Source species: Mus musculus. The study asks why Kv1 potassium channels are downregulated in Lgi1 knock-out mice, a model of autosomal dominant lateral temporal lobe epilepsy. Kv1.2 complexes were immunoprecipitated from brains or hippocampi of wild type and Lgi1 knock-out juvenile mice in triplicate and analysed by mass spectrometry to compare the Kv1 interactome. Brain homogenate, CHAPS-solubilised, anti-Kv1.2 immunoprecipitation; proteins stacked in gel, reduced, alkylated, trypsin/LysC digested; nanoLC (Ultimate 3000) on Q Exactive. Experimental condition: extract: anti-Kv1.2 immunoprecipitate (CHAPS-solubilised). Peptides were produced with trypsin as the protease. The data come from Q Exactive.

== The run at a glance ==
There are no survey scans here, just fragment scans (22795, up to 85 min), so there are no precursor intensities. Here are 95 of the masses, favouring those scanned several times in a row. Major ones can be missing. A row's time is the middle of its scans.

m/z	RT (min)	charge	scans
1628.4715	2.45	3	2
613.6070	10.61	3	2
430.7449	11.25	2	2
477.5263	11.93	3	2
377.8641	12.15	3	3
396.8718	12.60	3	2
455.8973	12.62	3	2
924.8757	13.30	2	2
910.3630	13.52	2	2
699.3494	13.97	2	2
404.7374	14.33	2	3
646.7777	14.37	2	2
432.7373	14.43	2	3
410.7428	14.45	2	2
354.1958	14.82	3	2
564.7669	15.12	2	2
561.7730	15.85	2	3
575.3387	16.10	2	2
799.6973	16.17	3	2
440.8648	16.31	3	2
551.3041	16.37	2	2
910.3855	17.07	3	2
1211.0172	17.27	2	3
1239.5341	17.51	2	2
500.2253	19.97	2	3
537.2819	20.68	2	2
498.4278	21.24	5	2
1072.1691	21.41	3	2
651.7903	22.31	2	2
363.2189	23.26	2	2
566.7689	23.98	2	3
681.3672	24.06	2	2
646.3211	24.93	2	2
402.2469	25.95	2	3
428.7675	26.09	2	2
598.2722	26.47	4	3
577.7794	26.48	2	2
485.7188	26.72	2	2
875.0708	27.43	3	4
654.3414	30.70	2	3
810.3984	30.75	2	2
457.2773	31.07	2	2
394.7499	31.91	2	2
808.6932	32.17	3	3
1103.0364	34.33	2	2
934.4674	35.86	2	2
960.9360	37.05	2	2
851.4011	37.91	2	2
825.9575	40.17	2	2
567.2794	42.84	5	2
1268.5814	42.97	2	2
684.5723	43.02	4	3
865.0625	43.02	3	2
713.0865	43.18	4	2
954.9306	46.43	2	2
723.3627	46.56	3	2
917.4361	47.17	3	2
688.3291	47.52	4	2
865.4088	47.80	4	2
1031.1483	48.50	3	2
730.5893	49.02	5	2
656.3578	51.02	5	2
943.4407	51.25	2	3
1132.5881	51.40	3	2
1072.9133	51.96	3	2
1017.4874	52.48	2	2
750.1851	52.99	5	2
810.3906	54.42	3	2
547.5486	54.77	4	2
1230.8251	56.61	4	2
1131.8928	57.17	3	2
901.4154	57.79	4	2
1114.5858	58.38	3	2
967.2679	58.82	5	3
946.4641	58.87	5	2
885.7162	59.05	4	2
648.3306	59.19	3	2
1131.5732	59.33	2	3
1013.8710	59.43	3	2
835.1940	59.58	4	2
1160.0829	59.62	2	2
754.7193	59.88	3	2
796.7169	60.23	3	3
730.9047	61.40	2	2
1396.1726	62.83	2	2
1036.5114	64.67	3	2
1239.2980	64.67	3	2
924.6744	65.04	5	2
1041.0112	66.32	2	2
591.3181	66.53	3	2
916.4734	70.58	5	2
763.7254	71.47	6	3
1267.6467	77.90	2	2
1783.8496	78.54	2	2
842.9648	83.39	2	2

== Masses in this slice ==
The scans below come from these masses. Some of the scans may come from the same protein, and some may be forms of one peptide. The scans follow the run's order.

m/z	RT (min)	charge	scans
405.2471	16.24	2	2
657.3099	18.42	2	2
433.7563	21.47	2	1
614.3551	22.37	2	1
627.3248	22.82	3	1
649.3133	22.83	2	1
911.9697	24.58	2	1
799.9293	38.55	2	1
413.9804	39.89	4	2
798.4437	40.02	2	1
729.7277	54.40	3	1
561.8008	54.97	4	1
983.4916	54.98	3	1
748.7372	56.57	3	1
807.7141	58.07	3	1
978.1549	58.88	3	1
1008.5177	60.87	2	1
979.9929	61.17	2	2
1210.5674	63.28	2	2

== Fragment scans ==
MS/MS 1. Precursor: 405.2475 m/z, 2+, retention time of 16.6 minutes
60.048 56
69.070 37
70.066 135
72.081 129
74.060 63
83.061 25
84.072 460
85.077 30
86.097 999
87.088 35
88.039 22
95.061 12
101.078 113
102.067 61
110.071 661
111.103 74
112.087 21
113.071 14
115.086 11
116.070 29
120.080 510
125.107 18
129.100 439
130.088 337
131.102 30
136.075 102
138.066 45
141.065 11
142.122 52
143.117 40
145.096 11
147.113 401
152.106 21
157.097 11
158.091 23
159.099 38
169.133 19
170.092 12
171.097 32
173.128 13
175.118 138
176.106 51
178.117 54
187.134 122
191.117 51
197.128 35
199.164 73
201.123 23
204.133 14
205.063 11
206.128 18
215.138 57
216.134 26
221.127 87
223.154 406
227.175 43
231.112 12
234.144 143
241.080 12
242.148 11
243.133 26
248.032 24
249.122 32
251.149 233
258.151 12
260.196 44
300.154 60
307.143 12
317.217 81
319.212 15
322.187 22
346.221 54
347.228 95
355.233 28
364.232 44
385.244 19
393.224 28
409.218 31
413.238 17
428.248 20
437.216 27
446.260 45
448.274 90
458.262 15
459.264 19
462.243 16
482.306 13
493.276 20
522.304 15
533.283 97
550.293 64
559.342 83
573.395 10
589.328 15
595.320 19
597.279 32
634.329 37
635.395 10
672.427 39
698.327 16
Suggested sequence: HIIEGLK - 99%
Protein: Voltage-gated potassium channel subunit beta-2 (Kcnab2, P62482) (or a close relative)
Matched peaks: 86.097 immonium L/I | 110.071 immonium H | 130.088 y1-NH3 | 147.113 y1 | 215.138 int IE-CO | 223.154 a2 | 227.175 int II | 243.133 int IE | 251.149 b2 | 260.196 y2 | 300.154 int IEG | 317.217 y3 | 346.221 b3-H2O | 364.232 b3 | 413.238 int IIEG | 428.248 y4-H2O | 446.260 y4 | 493.276 b4 | 522.304 a5 | 550.293 b5 | 559.342 y5 | 672.427 y6

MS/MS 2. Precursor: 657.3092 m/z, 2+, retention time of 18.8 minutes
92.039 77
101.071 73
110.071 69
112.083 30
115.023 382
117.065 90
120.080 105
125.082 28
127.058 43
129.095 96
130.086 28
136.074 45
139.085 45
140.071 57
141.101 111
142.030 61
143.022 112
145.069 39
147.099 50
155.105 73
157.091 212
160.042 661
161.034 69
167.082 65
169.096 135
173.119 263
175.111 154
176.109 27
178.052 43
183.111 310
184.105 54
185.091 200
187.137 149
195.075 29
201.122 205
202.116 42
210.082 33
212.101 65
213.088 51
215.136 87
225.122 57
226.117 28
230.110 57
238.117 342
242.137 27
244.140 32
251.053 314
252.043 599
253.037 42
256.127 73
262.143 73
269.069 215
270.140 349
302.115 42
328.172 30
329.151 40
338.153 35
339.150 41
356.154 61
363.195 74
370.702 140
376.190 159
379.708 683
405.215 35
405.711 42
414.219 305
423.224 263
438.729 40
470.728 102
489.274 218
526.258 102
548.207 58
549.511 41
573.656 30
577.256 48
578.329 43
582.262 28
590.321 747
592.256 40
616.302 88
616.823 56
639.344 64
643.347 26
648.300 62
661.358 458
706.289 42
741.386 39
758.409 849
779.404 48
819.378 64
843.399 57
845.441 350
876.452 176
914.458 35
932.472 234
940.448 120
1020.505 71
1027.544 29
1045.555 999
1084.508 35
Suggested sequence: QTGSPGM[+15.9949]IYSTR - 90%
Protein: Voltage-gated potassium channel subunit beta-2 (Kcnab2, P62482)
Matched peaks: 101.071 a1 | 136.074 immonium Y | 202.116 a2 | 212.101 b2-H2O | 213.088 b2-NH3 | 230.110 b2 | 356.154 b4-H2O | 363.195 y3 | 438.729 y8-CH4SO 2+ | 470.728 y8 2+ | 526.258 y4 | 639.344 y5 | 648.300 precursor-H2O 2+ | 779.404 y7-CH4SO | 843.399 y7 | 876.452 y8-CH4SO | 940.448 y8 | 1020.505 y10-CH4SO | 1084.508 y10

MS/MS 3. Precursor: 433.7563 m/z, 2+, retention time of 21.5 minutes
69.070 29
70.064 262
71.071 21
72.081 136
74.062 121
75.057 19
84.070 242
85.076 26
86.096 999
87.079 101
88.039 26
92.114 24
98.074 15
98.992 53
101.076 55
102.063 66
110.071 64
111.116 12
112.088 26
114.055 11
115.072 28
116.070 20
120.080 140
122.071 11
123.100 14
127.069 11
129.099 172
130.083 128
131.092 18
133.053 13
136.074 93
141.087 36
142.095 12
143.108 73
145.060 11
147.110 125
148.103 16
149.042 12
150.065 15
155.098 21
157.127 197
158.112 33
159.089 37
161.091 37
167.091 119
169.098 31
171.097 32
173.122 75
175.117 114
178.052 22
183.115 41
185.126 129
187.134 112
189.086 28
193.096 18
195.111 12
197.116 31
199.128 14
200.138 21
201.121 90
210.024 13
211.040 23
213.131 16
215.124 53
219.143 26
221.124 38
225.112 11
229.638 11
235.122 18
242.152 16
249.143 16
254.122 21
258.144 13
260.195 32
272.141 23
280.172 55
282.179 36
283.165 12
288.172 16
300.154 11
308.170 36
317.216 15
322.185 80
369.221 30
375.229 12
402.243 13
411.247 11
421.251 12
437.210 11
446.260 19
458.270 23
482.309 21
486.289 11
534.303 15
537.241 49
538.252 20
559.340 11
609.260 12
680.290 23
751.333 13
Suggested sequence: [+57.0215]-HIIEGLK - 20%; alternatively H[+57.0215]IIEGLK - 5%; alternatively none of these - 75%
Same sequence; the site is what is uncertain.
Protein: Voltage-gated potassium channel subunit beta-2 (Kcnab2, P62482) (or a close relative), if the peptide is right
Matched peaks (first sequence): 86.096 immonium L/I | 110.071 immonium H | 130.083 y1-NH3 | 147.110 y1 | 167.091 a1 | 260.195 y2 | 280.172 y5 2+ | 300.154 int IEG | 308.170 b2 | 317.216 y3 | 421.251 b3 | 446.260 y4 | 559.340 y5

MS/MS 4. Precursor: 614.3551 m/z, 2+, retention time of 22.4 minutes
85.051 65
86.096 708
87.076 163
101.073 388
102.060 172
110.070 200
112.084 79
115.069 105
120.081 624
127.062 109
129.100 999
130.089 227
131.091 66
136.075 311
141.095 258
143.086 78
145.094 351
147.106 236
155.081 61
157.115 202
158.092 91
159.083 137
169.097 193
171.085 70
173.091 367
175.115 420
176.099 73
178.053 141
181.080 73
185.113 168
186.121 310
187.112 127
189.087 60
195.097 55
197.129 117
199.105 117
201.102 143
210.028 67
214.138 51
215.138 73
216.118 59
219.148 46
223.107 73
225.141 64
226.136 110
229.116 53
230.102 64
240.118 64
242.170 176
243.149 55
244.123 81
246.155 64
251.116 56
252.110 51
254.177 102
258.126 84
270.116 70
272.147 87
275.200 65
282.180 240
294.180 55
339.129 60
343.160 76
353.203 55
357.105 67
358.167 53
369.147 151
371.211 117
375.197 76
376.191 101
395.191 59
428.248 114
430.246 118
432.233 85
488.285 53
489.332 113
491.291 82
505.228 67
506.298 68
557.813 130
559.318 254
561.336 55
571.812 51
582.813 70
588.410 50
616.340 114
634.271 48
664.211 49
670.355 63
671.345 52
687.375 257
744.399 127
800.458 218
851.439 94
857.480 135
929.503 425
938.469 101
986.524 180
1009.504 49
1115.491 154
Suggested sequence: LK[+57.0215]ELQAIAER - 60%; alternatively [+57.0215]-LKELQAIAER - 15%; alternatively none of these - 25%
Same sequence; the site is what is uncertain.
Protein: Voltage-gated potassium channel subunit beta-2 (Kcnab2, P62482), if the peptide is right
Matched peaks (first sequence): 86.096 immonium L/I | 158.092 y1-NH3 | 282.180 b2-NH3 | 375.197 y3 | 428.248 b3 | 488.285 y4 | 557.813 y9 2+ | 559.318 y5 | 670.355 y6-NH3 | 687.375 y6 | 800.458 y7 | 929.503 y8

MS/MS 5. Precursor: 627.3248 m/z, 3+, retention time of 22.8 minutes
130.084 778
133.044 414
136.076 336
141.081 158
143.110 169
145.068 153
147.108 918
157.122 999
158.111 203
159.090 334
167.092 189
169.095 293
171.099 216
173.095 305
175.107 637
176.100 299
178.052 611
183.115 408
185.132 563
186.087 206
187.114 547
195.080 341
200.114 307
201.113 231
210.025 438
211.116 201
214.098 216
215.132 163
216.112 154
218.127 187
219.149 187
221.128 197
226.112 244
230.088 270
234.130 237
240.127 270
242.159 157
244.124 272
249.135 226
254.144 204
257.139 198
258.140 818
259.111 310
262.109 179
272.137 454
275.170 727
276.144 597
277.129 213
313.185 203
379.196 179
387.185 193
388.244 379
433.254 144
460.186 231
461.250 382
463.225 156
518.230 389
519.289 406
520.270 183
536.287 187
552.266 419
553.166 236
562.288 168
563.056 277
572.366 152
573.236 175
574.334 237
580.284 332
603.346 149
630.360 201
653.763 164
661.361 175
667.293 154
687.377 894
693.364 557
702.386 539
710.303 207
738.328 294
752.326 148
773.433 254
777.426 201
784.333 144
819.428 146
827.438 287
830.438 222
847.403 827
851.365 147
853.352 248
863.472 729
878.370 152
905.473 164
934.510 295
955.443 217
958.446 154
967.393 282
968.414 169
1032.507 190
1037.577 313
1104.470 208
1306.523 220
Suggested sequence: [+57.0215]-EIVHIQAGQC[+57.0215]GNQIGAK - 10%; alternatively [+57.0215]-EIVHLQAGQC[+57.0215]GNQIGAK - 10%; alternatively EIVH[+57.0215]IQAGQC[+57.0215]GNQIGAK - 10%; alternatively none of these - 70%
Protein: Tubulin beta-2A chain (Tubb2a, Q7TMM9) (or a close relative), if the peptide is right
Matched peaks (first sequence): 133.044 immonium C(cam) | 258.140 y3-NH3 | 275.170 y3 | 536.287 b4 | 552.266 y11 2+ | 630.360 y6 | 687.377 y7 | 738.328 b13-NH3 2+ | 777.426 b6 | 830.438 b7-H2O | 847.403 y8 | 905.473 b8 | 958.446 y9-NH3 | 1032.507 y10

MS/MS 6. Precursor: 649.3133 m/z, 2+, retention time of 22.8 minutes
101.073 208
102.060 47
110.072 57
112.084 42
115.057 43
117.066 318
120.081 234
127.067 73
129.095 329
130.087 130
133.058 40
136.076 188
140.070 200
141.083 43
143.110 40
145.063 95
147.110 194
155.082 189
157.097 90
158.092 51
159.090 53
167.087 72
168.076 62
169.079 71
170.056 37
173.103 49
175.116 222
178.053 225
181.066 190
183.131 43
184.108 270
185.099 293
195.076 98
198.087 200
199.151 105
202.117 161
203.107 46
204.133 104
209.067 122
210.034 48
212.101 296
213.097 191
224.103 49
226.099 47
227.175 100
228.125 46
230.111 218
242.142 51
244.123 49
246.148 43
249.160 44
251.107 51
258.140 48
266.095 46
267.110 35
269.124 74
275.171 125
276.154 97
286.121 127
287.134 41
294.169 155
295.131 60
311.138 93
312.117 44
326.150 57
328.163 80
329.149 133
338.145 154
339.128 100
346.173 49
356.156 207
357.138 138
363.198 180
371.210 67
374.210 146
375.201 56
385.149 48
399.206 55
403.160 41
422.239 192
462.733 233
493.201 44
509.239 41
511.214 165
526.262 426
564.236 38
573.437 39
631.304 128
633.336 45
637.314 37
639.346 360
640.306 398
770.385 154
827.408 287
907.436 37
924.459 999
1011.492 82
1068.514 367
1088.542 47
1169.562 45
Relative to scan 2, this peptide measures about 15.99 Da lighter. Recurring here: that scan's b2, y3, y4 and y5. Shifted by that mass, divided by the ion's charge: that scan's y7 to 827.408, y8 to 924.459, y8 2+ to 462.733, y10 to 1068.514.
Suggested sequence: QTGSPGMIYSTR - 99%
Protein: Voltage-gated potassium channel subunit beta-2 (Kcnab2, P62482)
Matched peaks: 136.076 immonium Y | 155.082 int PG | 158.092 y1-NH3 | 175.116 y1 | 202.117 a2 | 212.101 b2-H2O | 230.111 b2 | 269.124 b3-H2O | 286.121 int PGM | 287.134 b3 | 346.173 y3-NH3 | 356.156 b4-H2O | 357.138 b4-NH3 | 363.198 y3 | 399.206 int PGMI | 462.733 y8 2+ | 509.239 y4-NH3 | 511.214 b6-NH3 | 526.262 y4 | 639.346 y5 | 640.306 precursor-H2O 2+ | 770.385 y6 | 827.408 y7 | 907.436 y8-NH3 | 924.459 y8 | 1011.492 y9 | 1068.514 y10 | 1169.562 y11

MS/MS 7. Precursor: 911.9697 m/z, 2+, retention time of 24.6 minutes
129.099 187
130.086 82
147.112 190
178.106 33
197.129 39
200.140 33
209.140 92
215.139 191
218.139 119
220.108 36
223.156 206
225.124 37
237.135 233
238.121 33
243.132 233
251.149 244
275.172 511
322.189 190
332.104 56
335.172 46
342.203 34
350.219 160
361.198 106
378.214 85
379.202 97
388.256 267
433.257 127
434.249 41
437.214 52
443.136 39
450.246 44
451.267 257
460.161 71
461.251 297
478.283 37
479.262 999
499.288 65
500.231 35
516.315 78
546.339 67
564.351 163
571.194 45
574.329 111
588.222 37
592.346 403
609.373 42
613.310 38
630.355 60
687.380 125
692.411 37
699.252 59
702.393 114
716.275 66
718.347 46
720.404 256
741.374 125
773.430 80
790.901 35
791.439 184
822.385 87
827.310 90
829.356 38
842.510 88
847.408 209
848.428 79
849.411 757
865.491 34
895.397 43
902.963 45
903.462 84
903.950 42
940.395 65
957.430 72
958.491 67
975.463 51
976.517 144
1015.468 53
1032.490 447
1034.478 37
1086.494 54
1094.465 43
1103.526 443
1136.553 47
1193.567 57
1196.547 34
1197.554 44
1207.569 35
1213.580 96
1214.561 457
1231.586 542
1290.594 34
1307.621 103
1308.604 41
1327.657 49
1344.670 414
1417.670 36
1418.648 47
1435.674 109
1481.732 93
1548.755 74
Suggested sequence: EIVHIQAGQC[+57.0215]GNQIGAK - 50%; alternatively EIVHLQAGQC[+57.0215]GNQIGAK - 50%
Leucine and isoleucine cannot be told apart here.
Protein: Tubulin beta-2A chain (Tubb2a, Q7TMM9) (or a close relative)
Matched peaks (first sequence): 130.086 y1-NH3 | 147.112 y1 | 200.140 y2-H2O | 209.140 int VH-CO | 215.139 a2 | 223.156 int HI-CO | 225.124 b2-H2O | 237.135 int VH | 243.132 b2 | 251.149 int HI | 275.172 y3 | 332.104 int C[+57.0215]GN | 342.203 b3 | 350.219 int IVH | 388.256 y4 | 450.246 int HIQA | 451.267 a4 | 460.161 int QC[+57.0215]GN | 461.251 b4-H2O | 479.262 b4 | 499.288 y5-NH3 | 516.315 y5 | 564.351 a5 | 574.329 b5-H2O | 592.346 b5 | 630.355 y6 | 687.380 y7 | 692.411 a6 | 702.393 b6-H2O | 718.347 b13 2+ | 720.404 b6 | 741.374 y14 2+ | 773.430 b7-H2O | 790.901 y15 2+ | 791.439 b7 | 847.408 y8 | 902.963 precursor-H2O 2+ | 903.462 precursor-NH3 2+ | 975.463 y9 | 976.517 b9 | 1015.468 y10-NH3 | 1032.490 y10 | 1086.494 y11-NH3 | 1103.526 y11 | 1136.553 b10 | 1193.567 b11 | 1214.561 y12-NH3 | 1231.586 y12 | 1290.594 b12-NH3 | 1307.621 b12 | 1327.657 y13-NH3 | 1344.670 y13 | 1417.670 b13-H2O | 1418.648 b13-NH3 | 1435.674 b13 | 1481.732 y14 | 1548.755 b14

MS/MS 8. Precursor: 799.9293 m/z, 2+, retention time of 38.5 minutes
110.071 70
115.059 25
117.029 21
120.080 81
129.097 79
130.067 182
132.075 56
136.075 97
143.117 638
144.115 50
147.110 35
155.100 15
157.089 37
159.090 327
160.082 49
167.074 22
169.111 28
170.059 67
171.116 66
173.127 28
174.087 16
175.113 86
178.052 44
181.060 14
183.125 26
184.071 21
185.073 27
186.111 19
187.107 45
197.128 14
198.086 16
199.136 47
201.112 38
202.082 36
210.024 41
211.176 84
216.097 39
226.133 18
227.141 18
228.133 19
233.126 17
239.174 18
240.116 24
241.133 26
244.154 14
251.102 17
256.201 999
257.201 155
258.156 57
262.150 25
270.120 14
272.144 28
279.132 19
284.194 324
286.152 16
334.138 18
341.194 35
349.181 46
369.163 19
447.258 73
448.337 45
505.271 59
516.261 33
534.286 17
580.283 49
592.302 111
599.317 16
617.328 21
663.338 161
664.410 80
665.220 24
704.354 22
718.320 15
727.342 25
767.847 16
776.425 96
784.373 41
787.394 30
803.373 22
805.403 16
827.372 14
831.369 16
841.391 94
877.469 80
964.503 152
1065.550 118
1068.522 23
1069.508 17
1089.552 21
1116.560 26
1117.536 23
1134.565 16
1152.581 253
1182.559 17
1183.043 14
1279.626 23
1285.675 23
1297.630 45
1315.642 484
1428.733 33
Suggested sequence: none found

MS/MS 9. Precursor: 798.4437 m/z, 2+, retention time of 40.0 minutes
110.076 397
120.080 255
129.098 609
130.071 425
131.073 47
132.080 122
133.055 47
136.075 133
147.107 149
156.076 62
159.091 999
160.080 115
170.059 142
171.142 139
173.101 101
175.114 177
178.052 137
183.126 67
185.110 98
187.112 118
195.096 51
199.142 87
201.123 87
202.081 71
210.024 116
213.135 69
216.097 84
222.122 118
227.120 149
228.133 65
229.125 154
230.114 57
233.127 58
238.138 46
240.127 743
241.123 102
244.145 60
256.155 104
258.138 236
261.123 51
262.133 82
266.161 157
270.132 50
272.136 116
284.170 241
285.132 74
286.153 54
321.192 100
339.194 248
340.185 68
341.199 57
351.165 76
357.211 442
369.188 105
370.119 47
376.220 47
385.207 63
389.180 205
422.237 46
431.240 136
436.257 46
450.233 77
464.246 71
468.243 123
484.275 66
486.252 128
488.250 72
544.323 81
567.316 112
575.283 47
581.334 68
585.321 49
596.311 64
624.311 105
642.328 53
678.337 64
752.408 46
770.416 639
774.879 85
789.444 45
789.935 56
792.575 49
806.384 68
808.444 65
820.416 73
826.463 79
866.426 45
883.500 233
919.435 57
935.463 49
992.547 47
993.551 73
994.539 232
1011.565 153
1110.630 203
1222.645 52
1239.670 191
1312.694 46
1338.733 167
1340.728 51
Suggested sequence: EKVEVQLPELFHK - 99%
Protein: Voltage-gated potassium channel subunit beta-2 (Kcnab2, P62482)
Matched peaks: 120.080 immonium F | 266.161 y2-H2O | 284.170 y2 | 340.185 b3-NH3 | 357.211 b3 | 431.240 y3 | 468.243 b4-H2O | 486.252 b4 | 544.323 y4 | 567.316 b5-H2O | 585.321 b5 | 624.311 int PELFH | 752.408 y6-H2O | 770.416 y6 | 789.935 precursor-NH3 2+ | 808.444 b7-H2O | 826.463 b7 | 883.500 y7 | 993.551 y8-H2O | 994.539 y8-NH3 | 1011.565 y8 | 1110.630 y9 | 1222.645 y10-NH3 | 1239.670 y10 | 1338.733 y11

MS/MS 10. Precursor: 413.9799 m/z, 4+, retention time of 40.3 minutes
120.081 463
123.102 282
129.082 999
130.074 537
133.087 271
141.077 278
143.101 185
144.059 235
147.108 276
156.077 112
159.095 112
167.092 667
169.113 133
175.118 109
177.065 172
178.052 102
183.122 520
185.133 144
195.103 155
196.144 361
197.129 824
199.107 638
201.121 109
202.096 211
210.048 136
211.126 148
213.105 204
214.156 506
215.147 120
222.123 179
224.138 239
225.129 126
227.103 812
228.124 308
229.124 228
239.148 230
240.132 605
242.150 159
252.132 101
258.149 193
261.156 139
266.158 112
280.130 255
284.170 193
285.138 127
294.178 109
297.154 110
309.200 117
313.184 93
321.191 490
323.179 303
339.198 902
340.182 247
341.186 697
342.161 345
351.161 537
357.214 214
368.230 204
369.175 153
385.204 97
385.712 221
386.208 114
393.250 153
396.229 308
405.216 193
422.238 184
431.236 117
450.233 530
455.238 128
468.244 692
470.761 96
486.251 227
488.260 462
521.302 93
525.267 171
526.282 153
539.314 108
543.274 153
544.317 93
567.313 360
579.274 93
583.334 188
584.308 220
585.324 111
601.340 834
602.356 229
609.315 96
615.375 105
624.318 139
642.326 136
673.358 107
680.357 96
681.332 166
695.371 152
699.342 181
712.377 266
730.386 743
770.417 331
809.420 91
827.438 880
Suggested sequence: unassigned

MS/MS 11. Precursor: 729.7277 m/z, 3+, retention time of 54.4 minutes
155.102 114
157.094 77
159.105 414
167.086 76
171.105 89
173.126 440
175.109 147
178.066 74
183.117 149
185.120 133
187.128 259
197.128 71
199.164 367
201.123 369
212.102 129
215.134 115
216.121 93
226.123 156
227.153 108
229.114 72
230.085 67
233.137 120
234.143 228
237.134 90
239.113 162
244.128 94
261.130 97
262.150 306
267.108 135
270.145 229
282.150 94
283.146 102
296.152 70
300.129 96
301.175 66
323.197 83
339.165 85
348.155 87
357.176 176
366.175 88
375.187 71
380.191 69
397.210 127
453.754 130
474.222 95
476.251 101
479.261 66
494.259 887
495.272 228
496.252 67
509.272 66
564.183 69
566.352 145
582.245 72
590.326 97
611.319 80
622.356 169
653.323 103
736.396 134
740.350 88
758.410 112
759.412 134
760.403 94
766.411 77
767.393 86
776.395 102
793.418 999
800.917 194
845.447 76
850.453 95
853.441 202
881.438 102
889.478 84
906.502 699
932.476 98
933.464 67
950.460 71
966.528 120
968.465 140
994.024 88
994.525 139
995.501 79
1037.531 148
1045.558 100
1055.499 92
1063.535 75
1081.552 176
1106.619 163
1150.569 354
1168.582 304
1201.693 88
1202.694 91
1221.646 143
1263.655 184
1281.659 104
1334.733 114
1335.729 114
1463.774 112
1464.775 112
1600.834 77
Suggested sequence: LSSSIVHEIDSILGNKPYSK - 99%
Protein: Voltage-gated potassium channel subunit beta-2 (Kcnab2, P62482)
Matched peaks: 173.126 a2 | 201.123 b2 | 234.143 y2 | 237.134 int VH | 239.113 int HE-CO | 267.108 int HE | 270.145 b3-H2O | 348.155 int PYS | 357.176 b4-H2O | 366.175 int VHE | 375.187 b4 | 380.191 int HEI | 397.210 y3 | 453.754 y8 2+ | 476.251 y4-H2O | 479.261 int IVHE | 494.259 y4 | 611.319 y11 2+ | 622.356 y5 | 736.396 y6 | 776.395 y7-NH3 | 793.418 y7 | 800.917 y14 2+ | 850.453 y15 2+ | 853.441 b8 | 889.478 y8-NH3 | 906.502 y8 | 966.528 b9 | 994.024 y18 2+ | 994.525 y18 2+ 13C | 1037.531 y19 2+ | 1063.535 b10-H2O | 1081.552 b10 | 1106.619 y10 | 1150.569 b11-H2O | 1168.582 b11 | 1221.646 y11 | 1263.655 b12-H2O | 1281.659 b12 | 1334.733 y12 | 1335.729 y12 13C | 1463.774 y13 | 1464.775 y13 13C | 1600.834 y14

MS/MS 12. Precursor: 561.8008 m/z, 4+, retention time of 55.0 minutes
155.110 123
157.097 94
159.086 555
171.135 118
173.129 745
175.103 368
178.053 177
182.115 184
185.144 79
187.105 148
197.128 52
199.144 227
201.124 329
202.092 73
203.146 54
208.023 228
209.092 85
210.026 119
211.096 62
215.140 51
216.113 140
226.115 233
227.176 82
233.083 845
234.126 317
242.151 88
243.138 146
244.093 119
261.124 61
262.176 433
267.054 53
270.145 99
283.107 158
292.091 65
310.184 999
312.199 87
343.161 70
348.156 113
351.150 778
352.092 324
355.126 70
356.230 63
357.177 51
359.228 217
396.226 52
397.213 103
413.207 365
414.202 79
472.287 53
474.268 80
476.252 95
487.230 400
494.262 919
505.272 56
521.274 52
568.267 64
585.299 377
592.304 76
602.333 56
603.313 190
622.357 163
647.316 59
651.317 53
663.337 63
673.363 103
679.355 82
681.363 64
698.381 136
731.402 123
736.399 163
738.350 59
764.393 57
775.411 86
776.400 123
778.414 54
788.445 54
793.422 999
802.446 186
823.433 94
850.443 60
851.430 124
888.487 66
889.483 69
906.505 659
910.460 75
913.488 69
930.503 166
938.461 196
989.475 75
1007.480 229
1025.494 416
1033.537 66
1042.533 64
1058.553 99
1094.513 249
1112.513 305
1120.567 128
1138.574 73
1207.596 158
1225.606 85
Suggested sequence: LSSSIVH[+57.0215]EIDSILGNKPYSK - 45%; alternatively LSSSIVHE[+57.0215]IDSILGNKPYSK - 20%; alternatively LSSSIVHEID[+57.0215]SILGNKPYSK - 5%; alternatively none of these - 30%
Same sequence; the site is what is uncertain.
Protein: Voltage-gated potassium channel subunit beta-2 (Kcnab2, P62482), if the peptide is right
Matched peaks (first sequence): 173.129 a2 | 201.124 b2 | 270.145 b3-H2O | 348.156 int PYS | 357.177 b4-H2O | 397.213 y3 | 476.252 y4-H2O | 494.262 y4 | 622.357 y5 | 736.399 y6 | 775.411 y7-H2O | 776.400 y7-NH3 | 793.422 y7 | 888.487 y8-H2O | 889.483 y8-NH3 | 906.505 y8 | 910.460 b8 | 1120.567 b10-H2O | 1138.574 b10 | 1207.596 b11-H2O | 1225.606 b11

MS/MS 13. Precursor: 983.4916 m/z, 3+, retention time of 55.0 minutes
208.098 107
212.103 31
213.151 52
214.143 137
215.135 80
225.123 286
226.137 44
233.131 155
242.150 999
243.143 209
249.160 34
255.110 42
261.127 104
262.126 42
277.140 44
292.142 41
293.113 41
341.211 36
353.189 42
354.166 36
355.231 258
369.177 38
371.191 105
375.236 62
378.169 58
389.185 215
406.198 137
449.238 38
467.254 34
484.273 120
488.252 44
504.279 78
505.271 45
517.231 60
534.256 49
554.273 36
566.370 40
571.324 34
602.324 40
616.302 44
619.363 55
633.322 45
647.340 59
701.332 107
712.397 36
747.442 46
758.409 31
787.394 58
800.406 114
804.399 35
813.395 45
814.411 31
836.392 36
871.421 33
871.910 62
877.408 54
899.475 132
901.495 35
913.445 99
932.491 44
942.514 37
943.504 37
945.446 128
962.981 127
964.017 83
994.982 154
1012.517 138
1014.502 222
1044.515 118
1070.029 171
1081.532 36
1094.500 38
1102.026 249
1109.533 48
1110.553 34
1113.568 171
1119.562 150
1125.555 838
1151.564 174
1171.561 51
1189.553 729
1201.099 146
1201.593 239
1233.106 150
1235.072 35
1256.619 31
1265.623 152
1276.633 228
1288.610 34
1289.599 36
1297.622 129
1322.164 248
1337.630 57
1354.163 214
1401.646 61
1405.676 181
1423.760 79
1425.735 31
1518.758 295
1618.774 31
Suggested sequence: LQLEYVDVVFANRPDPNTPM[+15.9949]EETVR - 99%
Protein: Voltage-gated potassium channel subunit beta-2 (Kcnab2, P62482)
Matched peaks: 225.123 b2-NH3 | 242.150 b2 | 355.231 b3 | 371.191 int QLE | 375.236 y3 | 378.169 int YVD | 406.198 int LEY | 467.254 b4-NH3 | 484.273 b4 | 504.279 y4 | 505.271 int LEYV | 534.256 int QLEY | 616.302 y5-NH3 | 633.322 y5 | 647.340 b5 | 804.399 y14-CH4SO 2+ | 836.392 y14 2+ | 871.910 y15 2+ | 877.408 y7 | 913.445 y16-CH4SO 2+ | 945.446 y16 2+ | 962.981 y17-CH4SO 2+ | 994.982 y17 2+ | 1012.517 y18-CH4SO 2+ | 1044.515 y18 2+ | 1070.029 y19-CH4SO 2+ | 1102.026 y19 2+ | 1119.562 y20-CH4SO 2+ | 1125.555 y10-CH4SO | 1151.564 y20 2+ | 1189.553 y10 | 1201.099 y21-CH4SO 2+ | 1201.593 y21-CH4SO 2+ 13C | 1233.106 y21 2+ | 1265.623 y22-CH4SO 2+ | 1288.610 y22-H2O 2+ | 1297.622 y22 2+ | 1322.164 y23-CH4SO 2+ | 1337.630 y12-CH4SO | 1354.163 y23 2+ | 1401.646 y12

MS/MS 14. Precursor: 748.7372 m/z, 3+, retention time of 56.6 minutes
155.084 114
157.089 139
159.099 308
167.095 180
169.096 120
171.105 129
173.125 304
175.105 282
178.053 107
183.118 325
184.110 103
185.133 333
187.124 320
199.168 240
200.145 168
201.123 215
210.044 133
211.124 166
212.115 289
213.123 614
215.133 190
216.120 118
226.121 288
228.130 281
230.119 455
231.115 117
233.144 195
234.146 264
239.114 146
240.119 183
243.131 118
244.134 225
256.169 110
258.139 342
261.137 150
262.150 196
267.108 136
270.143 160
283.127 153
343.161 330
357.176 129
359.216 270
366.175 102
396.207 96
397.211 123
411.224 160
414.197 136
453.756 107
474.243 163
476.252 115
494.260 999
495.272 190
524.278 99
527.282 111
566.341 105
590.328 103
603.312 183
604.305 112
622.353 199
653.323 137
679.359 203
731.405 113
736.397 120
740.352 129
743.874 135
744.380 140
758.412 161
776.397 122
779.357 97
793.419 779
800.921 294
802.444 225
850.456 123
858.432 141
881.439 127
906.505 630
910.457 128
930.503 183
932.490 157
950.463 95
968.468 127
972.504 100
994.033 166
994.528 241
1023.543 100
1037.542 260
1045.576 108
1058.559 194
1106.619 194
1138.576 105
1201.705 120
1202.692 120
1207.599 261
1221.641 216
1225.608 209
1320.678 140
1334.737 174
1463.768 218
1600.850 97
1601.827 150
Compared with scan 11, the neutral mass is about 57.03 Da heavier. Shared peaks include that scan's y11, y12, y13, y14, y14 2+, y15 2+, y18 2+ and y19 2+. Shifted by that mass: that scan's b8 to 910.457, b9 to 1023.543, b10 to 1138.576, b11 to 1225.608.
Suggested sequence: [+57.0215]-LSSSIVHEIDSILGNKPYSK - 55%; alternatively none of these - 45%
Protein: Voltage-gated potassium channel subunit beta-2 (Kcnab2, P62482), if the peptide is right
Matched peaks: 234.146 y2 | 366.175 int VHE | 397.211 y3 | 414.197 b4-H2O | 453.756 y8 2+ | 476.252 y4-H2O | 494.260 y4 | 527.282 b5-H2O | 604.305 b11-H2O 2+ | 622.353 y5 | 736.397 y6 | 776.397 y7-NH3 | 793.419 y7 | 800.921 y14 2+ | 850.456 y15 2+ | 906.505 y8 | 910.457 b8 | 994.033 y18 2+ | 994.528 y18 2+ 13C | 1023.543 b9 | 1037.542 y19 2+ | 1106.619 y10 | 1138.576 b10 | 1207.599 b11-H2O | 1221.641 y11 | 1225.608 b11 | 1320.678 b12-H2O | 1334.737 y12 | 1463.768 y13 | 1600.850 y14

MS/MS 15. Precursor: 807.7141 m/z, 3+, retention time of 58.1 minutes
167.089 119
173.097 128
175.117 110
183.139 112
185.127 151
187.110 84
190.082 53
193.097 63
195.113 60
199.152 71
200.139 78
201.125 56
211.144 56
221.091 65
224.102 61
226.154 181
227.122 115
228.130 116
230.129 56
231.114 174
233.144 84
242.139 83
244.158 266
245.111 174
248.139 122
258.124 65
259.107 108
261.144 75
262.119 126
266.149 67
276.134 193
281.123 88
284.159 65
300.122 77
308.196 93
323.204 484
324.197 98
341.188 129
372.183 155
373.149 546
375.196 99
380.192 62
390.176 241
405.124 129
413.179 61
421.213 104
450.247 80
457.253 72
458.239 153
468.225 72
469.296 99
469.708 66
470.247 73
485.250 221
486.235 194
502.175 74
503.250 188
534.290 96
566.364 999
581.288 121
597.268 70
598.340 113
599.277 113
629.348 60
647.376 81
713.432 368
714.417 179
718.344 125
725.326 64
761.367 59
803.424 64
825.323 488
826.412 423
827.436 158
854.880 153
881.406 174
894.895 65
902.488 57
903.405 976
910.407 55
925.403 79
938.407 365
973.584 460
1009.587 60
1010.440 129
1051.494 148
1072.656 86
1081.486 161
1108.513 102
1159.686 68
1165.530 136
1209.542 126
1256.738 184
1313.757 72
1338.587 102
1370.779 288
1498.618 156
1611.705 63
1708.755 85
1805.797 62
Suggested sequence: QFNLIPPIC[+57.0215]EQAEYHMFQR - 99%
Protein: Voltage-gated potassium channel subunit beta-2 (Kcnab2, P62482)
Matched peaks: 175.117 y1 | 248.139 a2 | 258.124 b2-H2O | 259.107 b2-NH3 | 276.134 b2 | 308.196 int IPP | 373.149 b3-NH3 | 390.176 b3 | 450.247 y3 | 468.225 int PPIC[+57.0215] | 485.250 b4-H2O | 486.235 b4-NH3 | 581.288 y4 | 597.268 int PPIC[+57.0215]E | 718.344 y5 | 725.326 int PPIC[+57.0215]EQ | 854.880 y13 2+ | 881.406 y6 | 894.895 y14-NH3 2+ | 903.405 y14 2+ | 1010.440 y7 | 1081.486 y8 | 1209.542 y9 | 1338.587 y10 | 1498.618 y11 | 1611.705 y12 | 1708.755 y13 | 1805.797 y14

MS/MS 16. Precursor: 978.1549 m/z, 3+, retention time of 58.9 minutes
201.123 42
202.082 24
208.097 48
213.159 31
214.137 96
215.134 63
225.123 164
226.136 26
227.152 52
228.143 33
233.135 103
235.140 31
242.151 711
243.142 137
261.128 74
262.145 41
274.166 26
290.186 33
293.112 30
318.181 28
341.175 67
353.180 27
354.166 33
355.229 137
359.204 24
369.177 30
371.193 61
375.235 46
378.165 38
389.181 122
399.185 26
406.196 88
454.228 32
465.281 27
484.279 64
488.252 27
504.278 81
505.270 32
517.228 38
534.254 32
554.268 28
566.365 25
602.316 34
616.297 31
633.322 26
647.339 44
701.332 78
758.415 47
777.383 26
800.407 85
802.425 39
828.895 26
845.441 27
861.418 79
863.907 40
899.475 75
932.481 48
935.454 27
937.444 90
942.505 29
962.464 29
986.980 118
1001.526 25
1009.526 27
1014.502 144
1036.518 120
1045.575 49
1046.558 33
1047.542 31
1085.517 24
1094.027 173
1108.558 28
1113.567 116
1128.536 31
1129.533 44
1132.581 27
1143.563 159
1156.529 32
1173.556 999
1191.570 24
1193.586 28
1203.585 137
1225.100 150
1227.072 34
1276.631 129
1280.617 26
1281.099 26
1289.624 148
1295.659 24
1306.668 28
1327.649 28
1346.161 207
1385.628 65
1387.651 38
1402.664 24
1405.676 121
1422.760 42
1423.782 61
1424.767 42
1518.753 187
Compared with scan 13, the neutral mass is about 16.01 Da lighter. The peaks in common include scan 13's b2, b3, b4, b5, y3, y4 and y5. Shifted by that mass, divided by the ion's charge: that scan's y10 to 1173.556, y12 to 1385.628, y15 2+ to 863.907, y16 2+ to 937.444, y17 2+ to 986.980.
Suggested sequence: LQLEYVDVVFANRPDPNTPMEETVR - 99%
Protein: Voltage-gated potassium channel subunit beta-2 (Kcnab2, P62482)
Matched peaks: 201.123 int TV | 225.123 b2-NH3 | 242.151 b2 | 293.112 int EY | 318.181 int VFA | 353.180 int QLE-H2O | 355.229 b3 | 371.193 int QLE | 375.235 y3 | 378.165 int YVD | 406.196 int LEY | 484.279 b4 | 504.278 y4 | 534.254 int QLEY | 616.297 y5-NH3 | 633.322 y5 | 647.339 b5 | 861.418 b7 | 863.907 y15 2+ | 937.444 y16 2+ | 942.505 b8-H2O | 962.464 y8 | 986.980 y17 2+ | 1036.518 b18 2+ | 1085.517 y19-NH3 2+ | 1094.027 y19 2+ | 1143.563 y20 2+ | 1156.529 y10-NH3 | 1173.556 y10 | 1225.100 y21 2+ | 1280.617 y22-H2O 2+ | 1281.099 y22-NH3 2+ | 1289.624 y22 2+ | 1346.161 y23 2+ | 1385.628 y12

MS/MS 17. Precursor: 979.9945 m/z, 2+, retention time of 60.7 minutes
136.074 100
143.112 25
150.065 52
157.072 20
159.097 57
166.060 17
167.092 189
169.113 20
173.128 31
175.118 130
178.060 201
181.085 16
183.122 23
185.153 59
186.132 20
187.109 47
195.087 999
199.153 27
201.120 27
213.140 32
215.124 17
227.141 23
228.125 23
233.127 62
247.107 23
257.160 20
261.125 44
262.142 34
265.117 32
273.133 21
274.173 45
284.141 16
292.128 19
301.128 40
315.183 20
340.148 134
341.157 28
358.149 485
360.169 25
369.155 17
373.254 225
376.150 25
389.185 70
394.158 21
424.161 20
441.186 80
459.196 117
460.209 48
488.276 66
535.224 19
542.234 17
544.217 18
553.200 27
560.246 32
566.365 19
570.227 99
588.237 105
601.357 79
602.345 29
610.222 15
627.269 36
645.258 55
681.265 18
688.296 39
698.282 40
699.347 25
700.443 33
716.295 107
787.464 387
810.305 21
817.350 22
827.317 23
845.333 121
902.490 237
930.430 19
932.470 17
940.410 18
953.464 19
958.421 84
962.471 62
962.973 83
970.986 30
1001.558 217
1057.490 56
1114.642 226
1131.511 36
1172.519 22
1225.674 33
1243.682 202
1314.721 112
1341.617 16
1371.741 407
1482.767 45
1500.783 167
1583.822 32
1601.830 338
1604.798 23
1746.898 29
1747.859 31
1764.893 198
Suggested sequence: GHYTEGAELVDSVLDVVR - 99%
Protein: Tubulin beta-2A chain (Tubb2a, Q7TMM9) (or a close relative)
Matched peaks: 136.074 immonium Y | 167.092 a2 | 175.118 y1 | 187.109 int SV | 195.087 b2 | 247.107 int YT-H2O | 257.160 y2-NH3 | 265.117 int YT | 273.133 int HY-CO | 301.128 int HY | 358.149 b3 | 373.254 y3 | 376.150 int YTE-H2O | 394.158 int YTE | 441.186 b4-H2O | 459.196 b4 | 488.276 y4 | 560.246 a5 | 570.227 b5-H2O | 588.237 b5 | 645.258 b6 | 698.282 b7-H2O | 716.295 b7 | 787.464 y7 | 845.333 b8 | 902.490 y8 | 930.430 a9 | 940.410 b9-H2O | 958.421 b9 | 970.986 precursor-H2O 2+ | 1001.558 y9 | 1057.490 b10 | 1114.642 y10 | 1172.519 b11 | 1225.674 y11-H2O | 1243.682 y11 | 1314.721 y12 | 1371.741 y13 | 1482.767 y14-H2O | 1500.783 y14 | 1583.822 y15-H2O | 1601.830 y15 | 1747.859 y16-NH3 | 1764.893 y16

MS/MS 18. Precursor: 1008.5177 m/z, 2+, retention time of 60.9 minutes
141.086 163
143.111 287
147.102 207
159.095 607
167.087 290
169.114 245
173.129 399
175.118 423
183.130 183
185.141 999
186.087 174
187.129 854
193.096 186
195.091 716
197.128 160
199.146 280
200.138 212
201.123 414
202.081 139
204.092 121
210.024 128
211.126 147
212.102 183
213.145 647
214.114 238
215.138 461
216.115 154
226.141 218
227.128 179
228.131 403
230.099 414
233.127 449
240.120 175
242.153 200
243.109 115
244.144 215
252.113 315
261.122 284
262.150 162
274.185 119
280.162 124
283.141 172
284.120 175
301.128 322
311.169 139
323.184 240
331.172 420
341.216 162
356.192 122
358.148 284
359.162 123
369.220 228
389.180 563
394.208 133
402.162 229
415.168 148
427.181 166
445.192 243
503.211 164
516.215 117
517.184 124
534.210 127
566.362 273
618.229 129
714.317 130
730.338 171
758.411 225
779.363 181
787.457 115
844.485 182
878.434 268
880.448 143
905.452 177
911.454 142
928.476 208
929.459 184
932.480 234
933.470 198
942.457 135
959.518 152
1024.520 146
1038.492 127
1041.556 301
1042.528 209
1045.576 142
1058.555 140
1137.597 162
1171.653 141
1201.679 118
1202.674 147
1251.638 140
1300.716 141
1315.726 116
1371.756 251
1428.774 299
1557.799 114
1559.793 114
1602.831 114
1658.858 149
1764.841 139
Suggested sequence: GHYTEGAELVDSVLD[+57.0215]VVR - 30%; alternatively GHYTEGAELVD[+57.0215]SVLDVVR - 10%; alternatively none of these - 60%
Same sequence; the site is what is uncertain.
Protein: Tubulin beta-2A chain (Tubb2a, Q7TMM9) (or a close relative), if the peptide is right
Matched peaks (first sequence): 175.118 y1 | 195.091 b2 | 274.185 y2 | 358.148 b3 | 844.485 y7 | 911.454 y16 2+ | 959.518 y8 | 1041.556 y9-NH3 | 1171.653 y10 | 1300.716 y11 | 1371.756 y12 | 1428.774 y13 | 1557.799 y14 | 1658.858 y15

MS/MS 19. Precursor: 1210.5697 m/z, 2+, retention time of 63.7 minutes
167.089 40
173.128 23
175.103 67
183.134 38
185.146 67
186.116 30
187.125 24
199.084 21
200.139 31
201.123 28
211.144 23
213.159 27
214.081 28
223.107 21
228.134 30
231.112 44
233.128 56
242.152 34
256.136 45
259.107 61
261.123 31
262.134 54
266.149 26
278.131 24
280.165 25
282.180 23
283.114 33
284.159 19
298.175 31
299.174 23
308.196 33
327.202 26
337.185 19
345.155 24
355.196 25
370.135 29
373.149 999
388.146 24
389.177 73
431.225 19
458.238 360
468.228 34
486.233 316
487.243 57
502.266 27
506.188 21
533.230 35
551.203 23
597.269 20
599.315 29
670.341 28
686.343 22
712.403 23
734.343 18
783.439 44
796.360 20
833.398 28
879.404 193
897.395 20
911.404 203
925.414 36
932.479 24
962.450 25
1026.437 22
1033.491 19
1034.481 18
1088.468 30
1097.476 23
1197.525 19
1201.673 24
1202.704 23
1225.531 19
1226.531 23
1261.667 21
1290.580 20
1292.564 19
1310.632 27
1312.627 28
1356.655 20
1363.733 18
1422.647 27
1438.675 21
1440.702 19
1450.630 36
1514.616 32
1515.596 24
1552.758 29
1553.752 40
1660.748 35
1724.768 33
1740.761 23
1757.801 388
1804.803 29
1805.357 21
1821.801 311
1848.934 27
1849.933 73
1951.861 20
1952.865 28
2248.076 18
Suggested sequence: [-17.0265]-QFNLIPPIC[+57.0215]EQAEYHM[+15.9949]FQR - 99%
Protein: Voltage-gated potassium channel subunit beta-2 (Kcnab2, P62482)
Matched peaks: 200.139 int NL-CO | 211.144 int IP | 228.134 int NL | 231.112 a2 | 259.107 b2 | 308.196 int IPP | 345.155 a3 | 373.149 b3 | 458.238 a4 | 468.228 b4-H2O | 486.233 b4 | 597.269 int PPIC[+57.0215]E | 599.315 b5 | 670.341 y5-CH4SO | 734.343 y5 | 833.398 y6-CH4SO | 879.404 y14-CH4SO 2+ | 897.395 y6 | 911.404 y14 2+ | 962.450 y7-CH4SO | 1026.437 y7 | 1097.476 y8 | 1225.531 y9 | 1226.531 y9 13C | 1290.580 y10-CH4SO | 1514.616 y11 | 1660.748 y13-CH4SO | 1724.768 y13 | 1757.801 y14-CH4SO | 1804.803 y14-NH3 | 1821.801 y14 | 1952.865 b16-H2O

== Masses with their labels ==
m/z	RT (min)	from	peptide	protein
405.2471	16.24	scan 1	HIIEGLK	Kcnab2 (or a close relative)
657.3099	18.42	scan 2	QTGSPGM[+15.9949]IYSTR	Kcnab2
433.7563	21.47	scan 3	[+57.0215]-HIIEGLK (only a guess)	Kcnab2 (or a close relative), if the peptide is right
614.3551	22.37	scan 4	LK[+57.0215]ELQAIAER (uncertain)	Kcnab2, if the peptide is right
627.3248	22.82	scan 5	[+57.0215]-EIVHIQAGQC[+57.0215]GNQIGAK (only a guess)	Tubb2a (or a close relative), if the peptide is right
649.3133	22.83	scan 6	QTGSPGMIYSTR	Kcnab2
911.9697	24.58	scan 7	EIVHIQAGQC[+57.0215]GNQIGAK (I or L uncertain)	Tubb2a (or a close relative)
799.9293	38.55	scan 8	not assigned	-
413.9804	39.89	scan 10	not assigned	-
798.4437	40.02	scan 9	EKVEVQLPELFHK	Kcnab2
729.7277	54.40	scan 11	LSSSIVHEIDSILGNKPYSK	Kcnab2
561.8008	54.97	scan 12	LSSSIVH[+57.0215]EIDSILGNKPYSK (only a guess)	Kcnab2, if the peptide is right
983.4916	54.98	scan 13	LQLEYVDVVFANRPDPNTPM[+15.9949]EETVR	Kcnab2
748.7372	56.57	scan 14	[+57.0215]-LSSSIVHEIDSILGNKPYSK (uncertain)	Kcnab2, if the peptide is right
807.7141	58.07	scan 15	QFNLIPPIC[+57.0215]EQAEYHMFQR	Kcnab2
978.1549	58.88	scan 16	LQLEYVDVVFANRPDPNTPMEETVR	Kcnab2
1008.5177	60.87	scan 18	GHYTEGAELVDSVLD[+57.0215]VVR (only a guess)	Tubb2a (or a close relative), if the peptide is right
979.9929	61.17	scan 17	GHYTEGAELVDSVLDVVR	Tubb2a (or a close relative)
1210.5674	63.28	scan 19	[-17.0265]-QFNLIPPIC[+57.0215]EQAEYHM[+15.9949]FQR	Kcnab2

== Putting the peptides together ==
- Scans 1, 2, 6, 9, 11, 13, 15, 16 and 19: 6 peptides of Voltage-gated potassium channel subunit beta-2 (Kcnab2, P62482). These scans cover residues 17-28, 135-141, 147-171, 204-235 and 343-362 of its 367 residues. 1 of the peptides could also come from a close relative. Scans 3, 4, 12 and 14 may belong here too.
- Scans 7 and 17: 2 peptides of Tubulin beta-2A chain (Tubb2a, Q7TMM9). These scans cover residues 3-19 and 104-121 of its 445 residues. Each could also come from a close relative. Scans 5 and 18 may belong here too.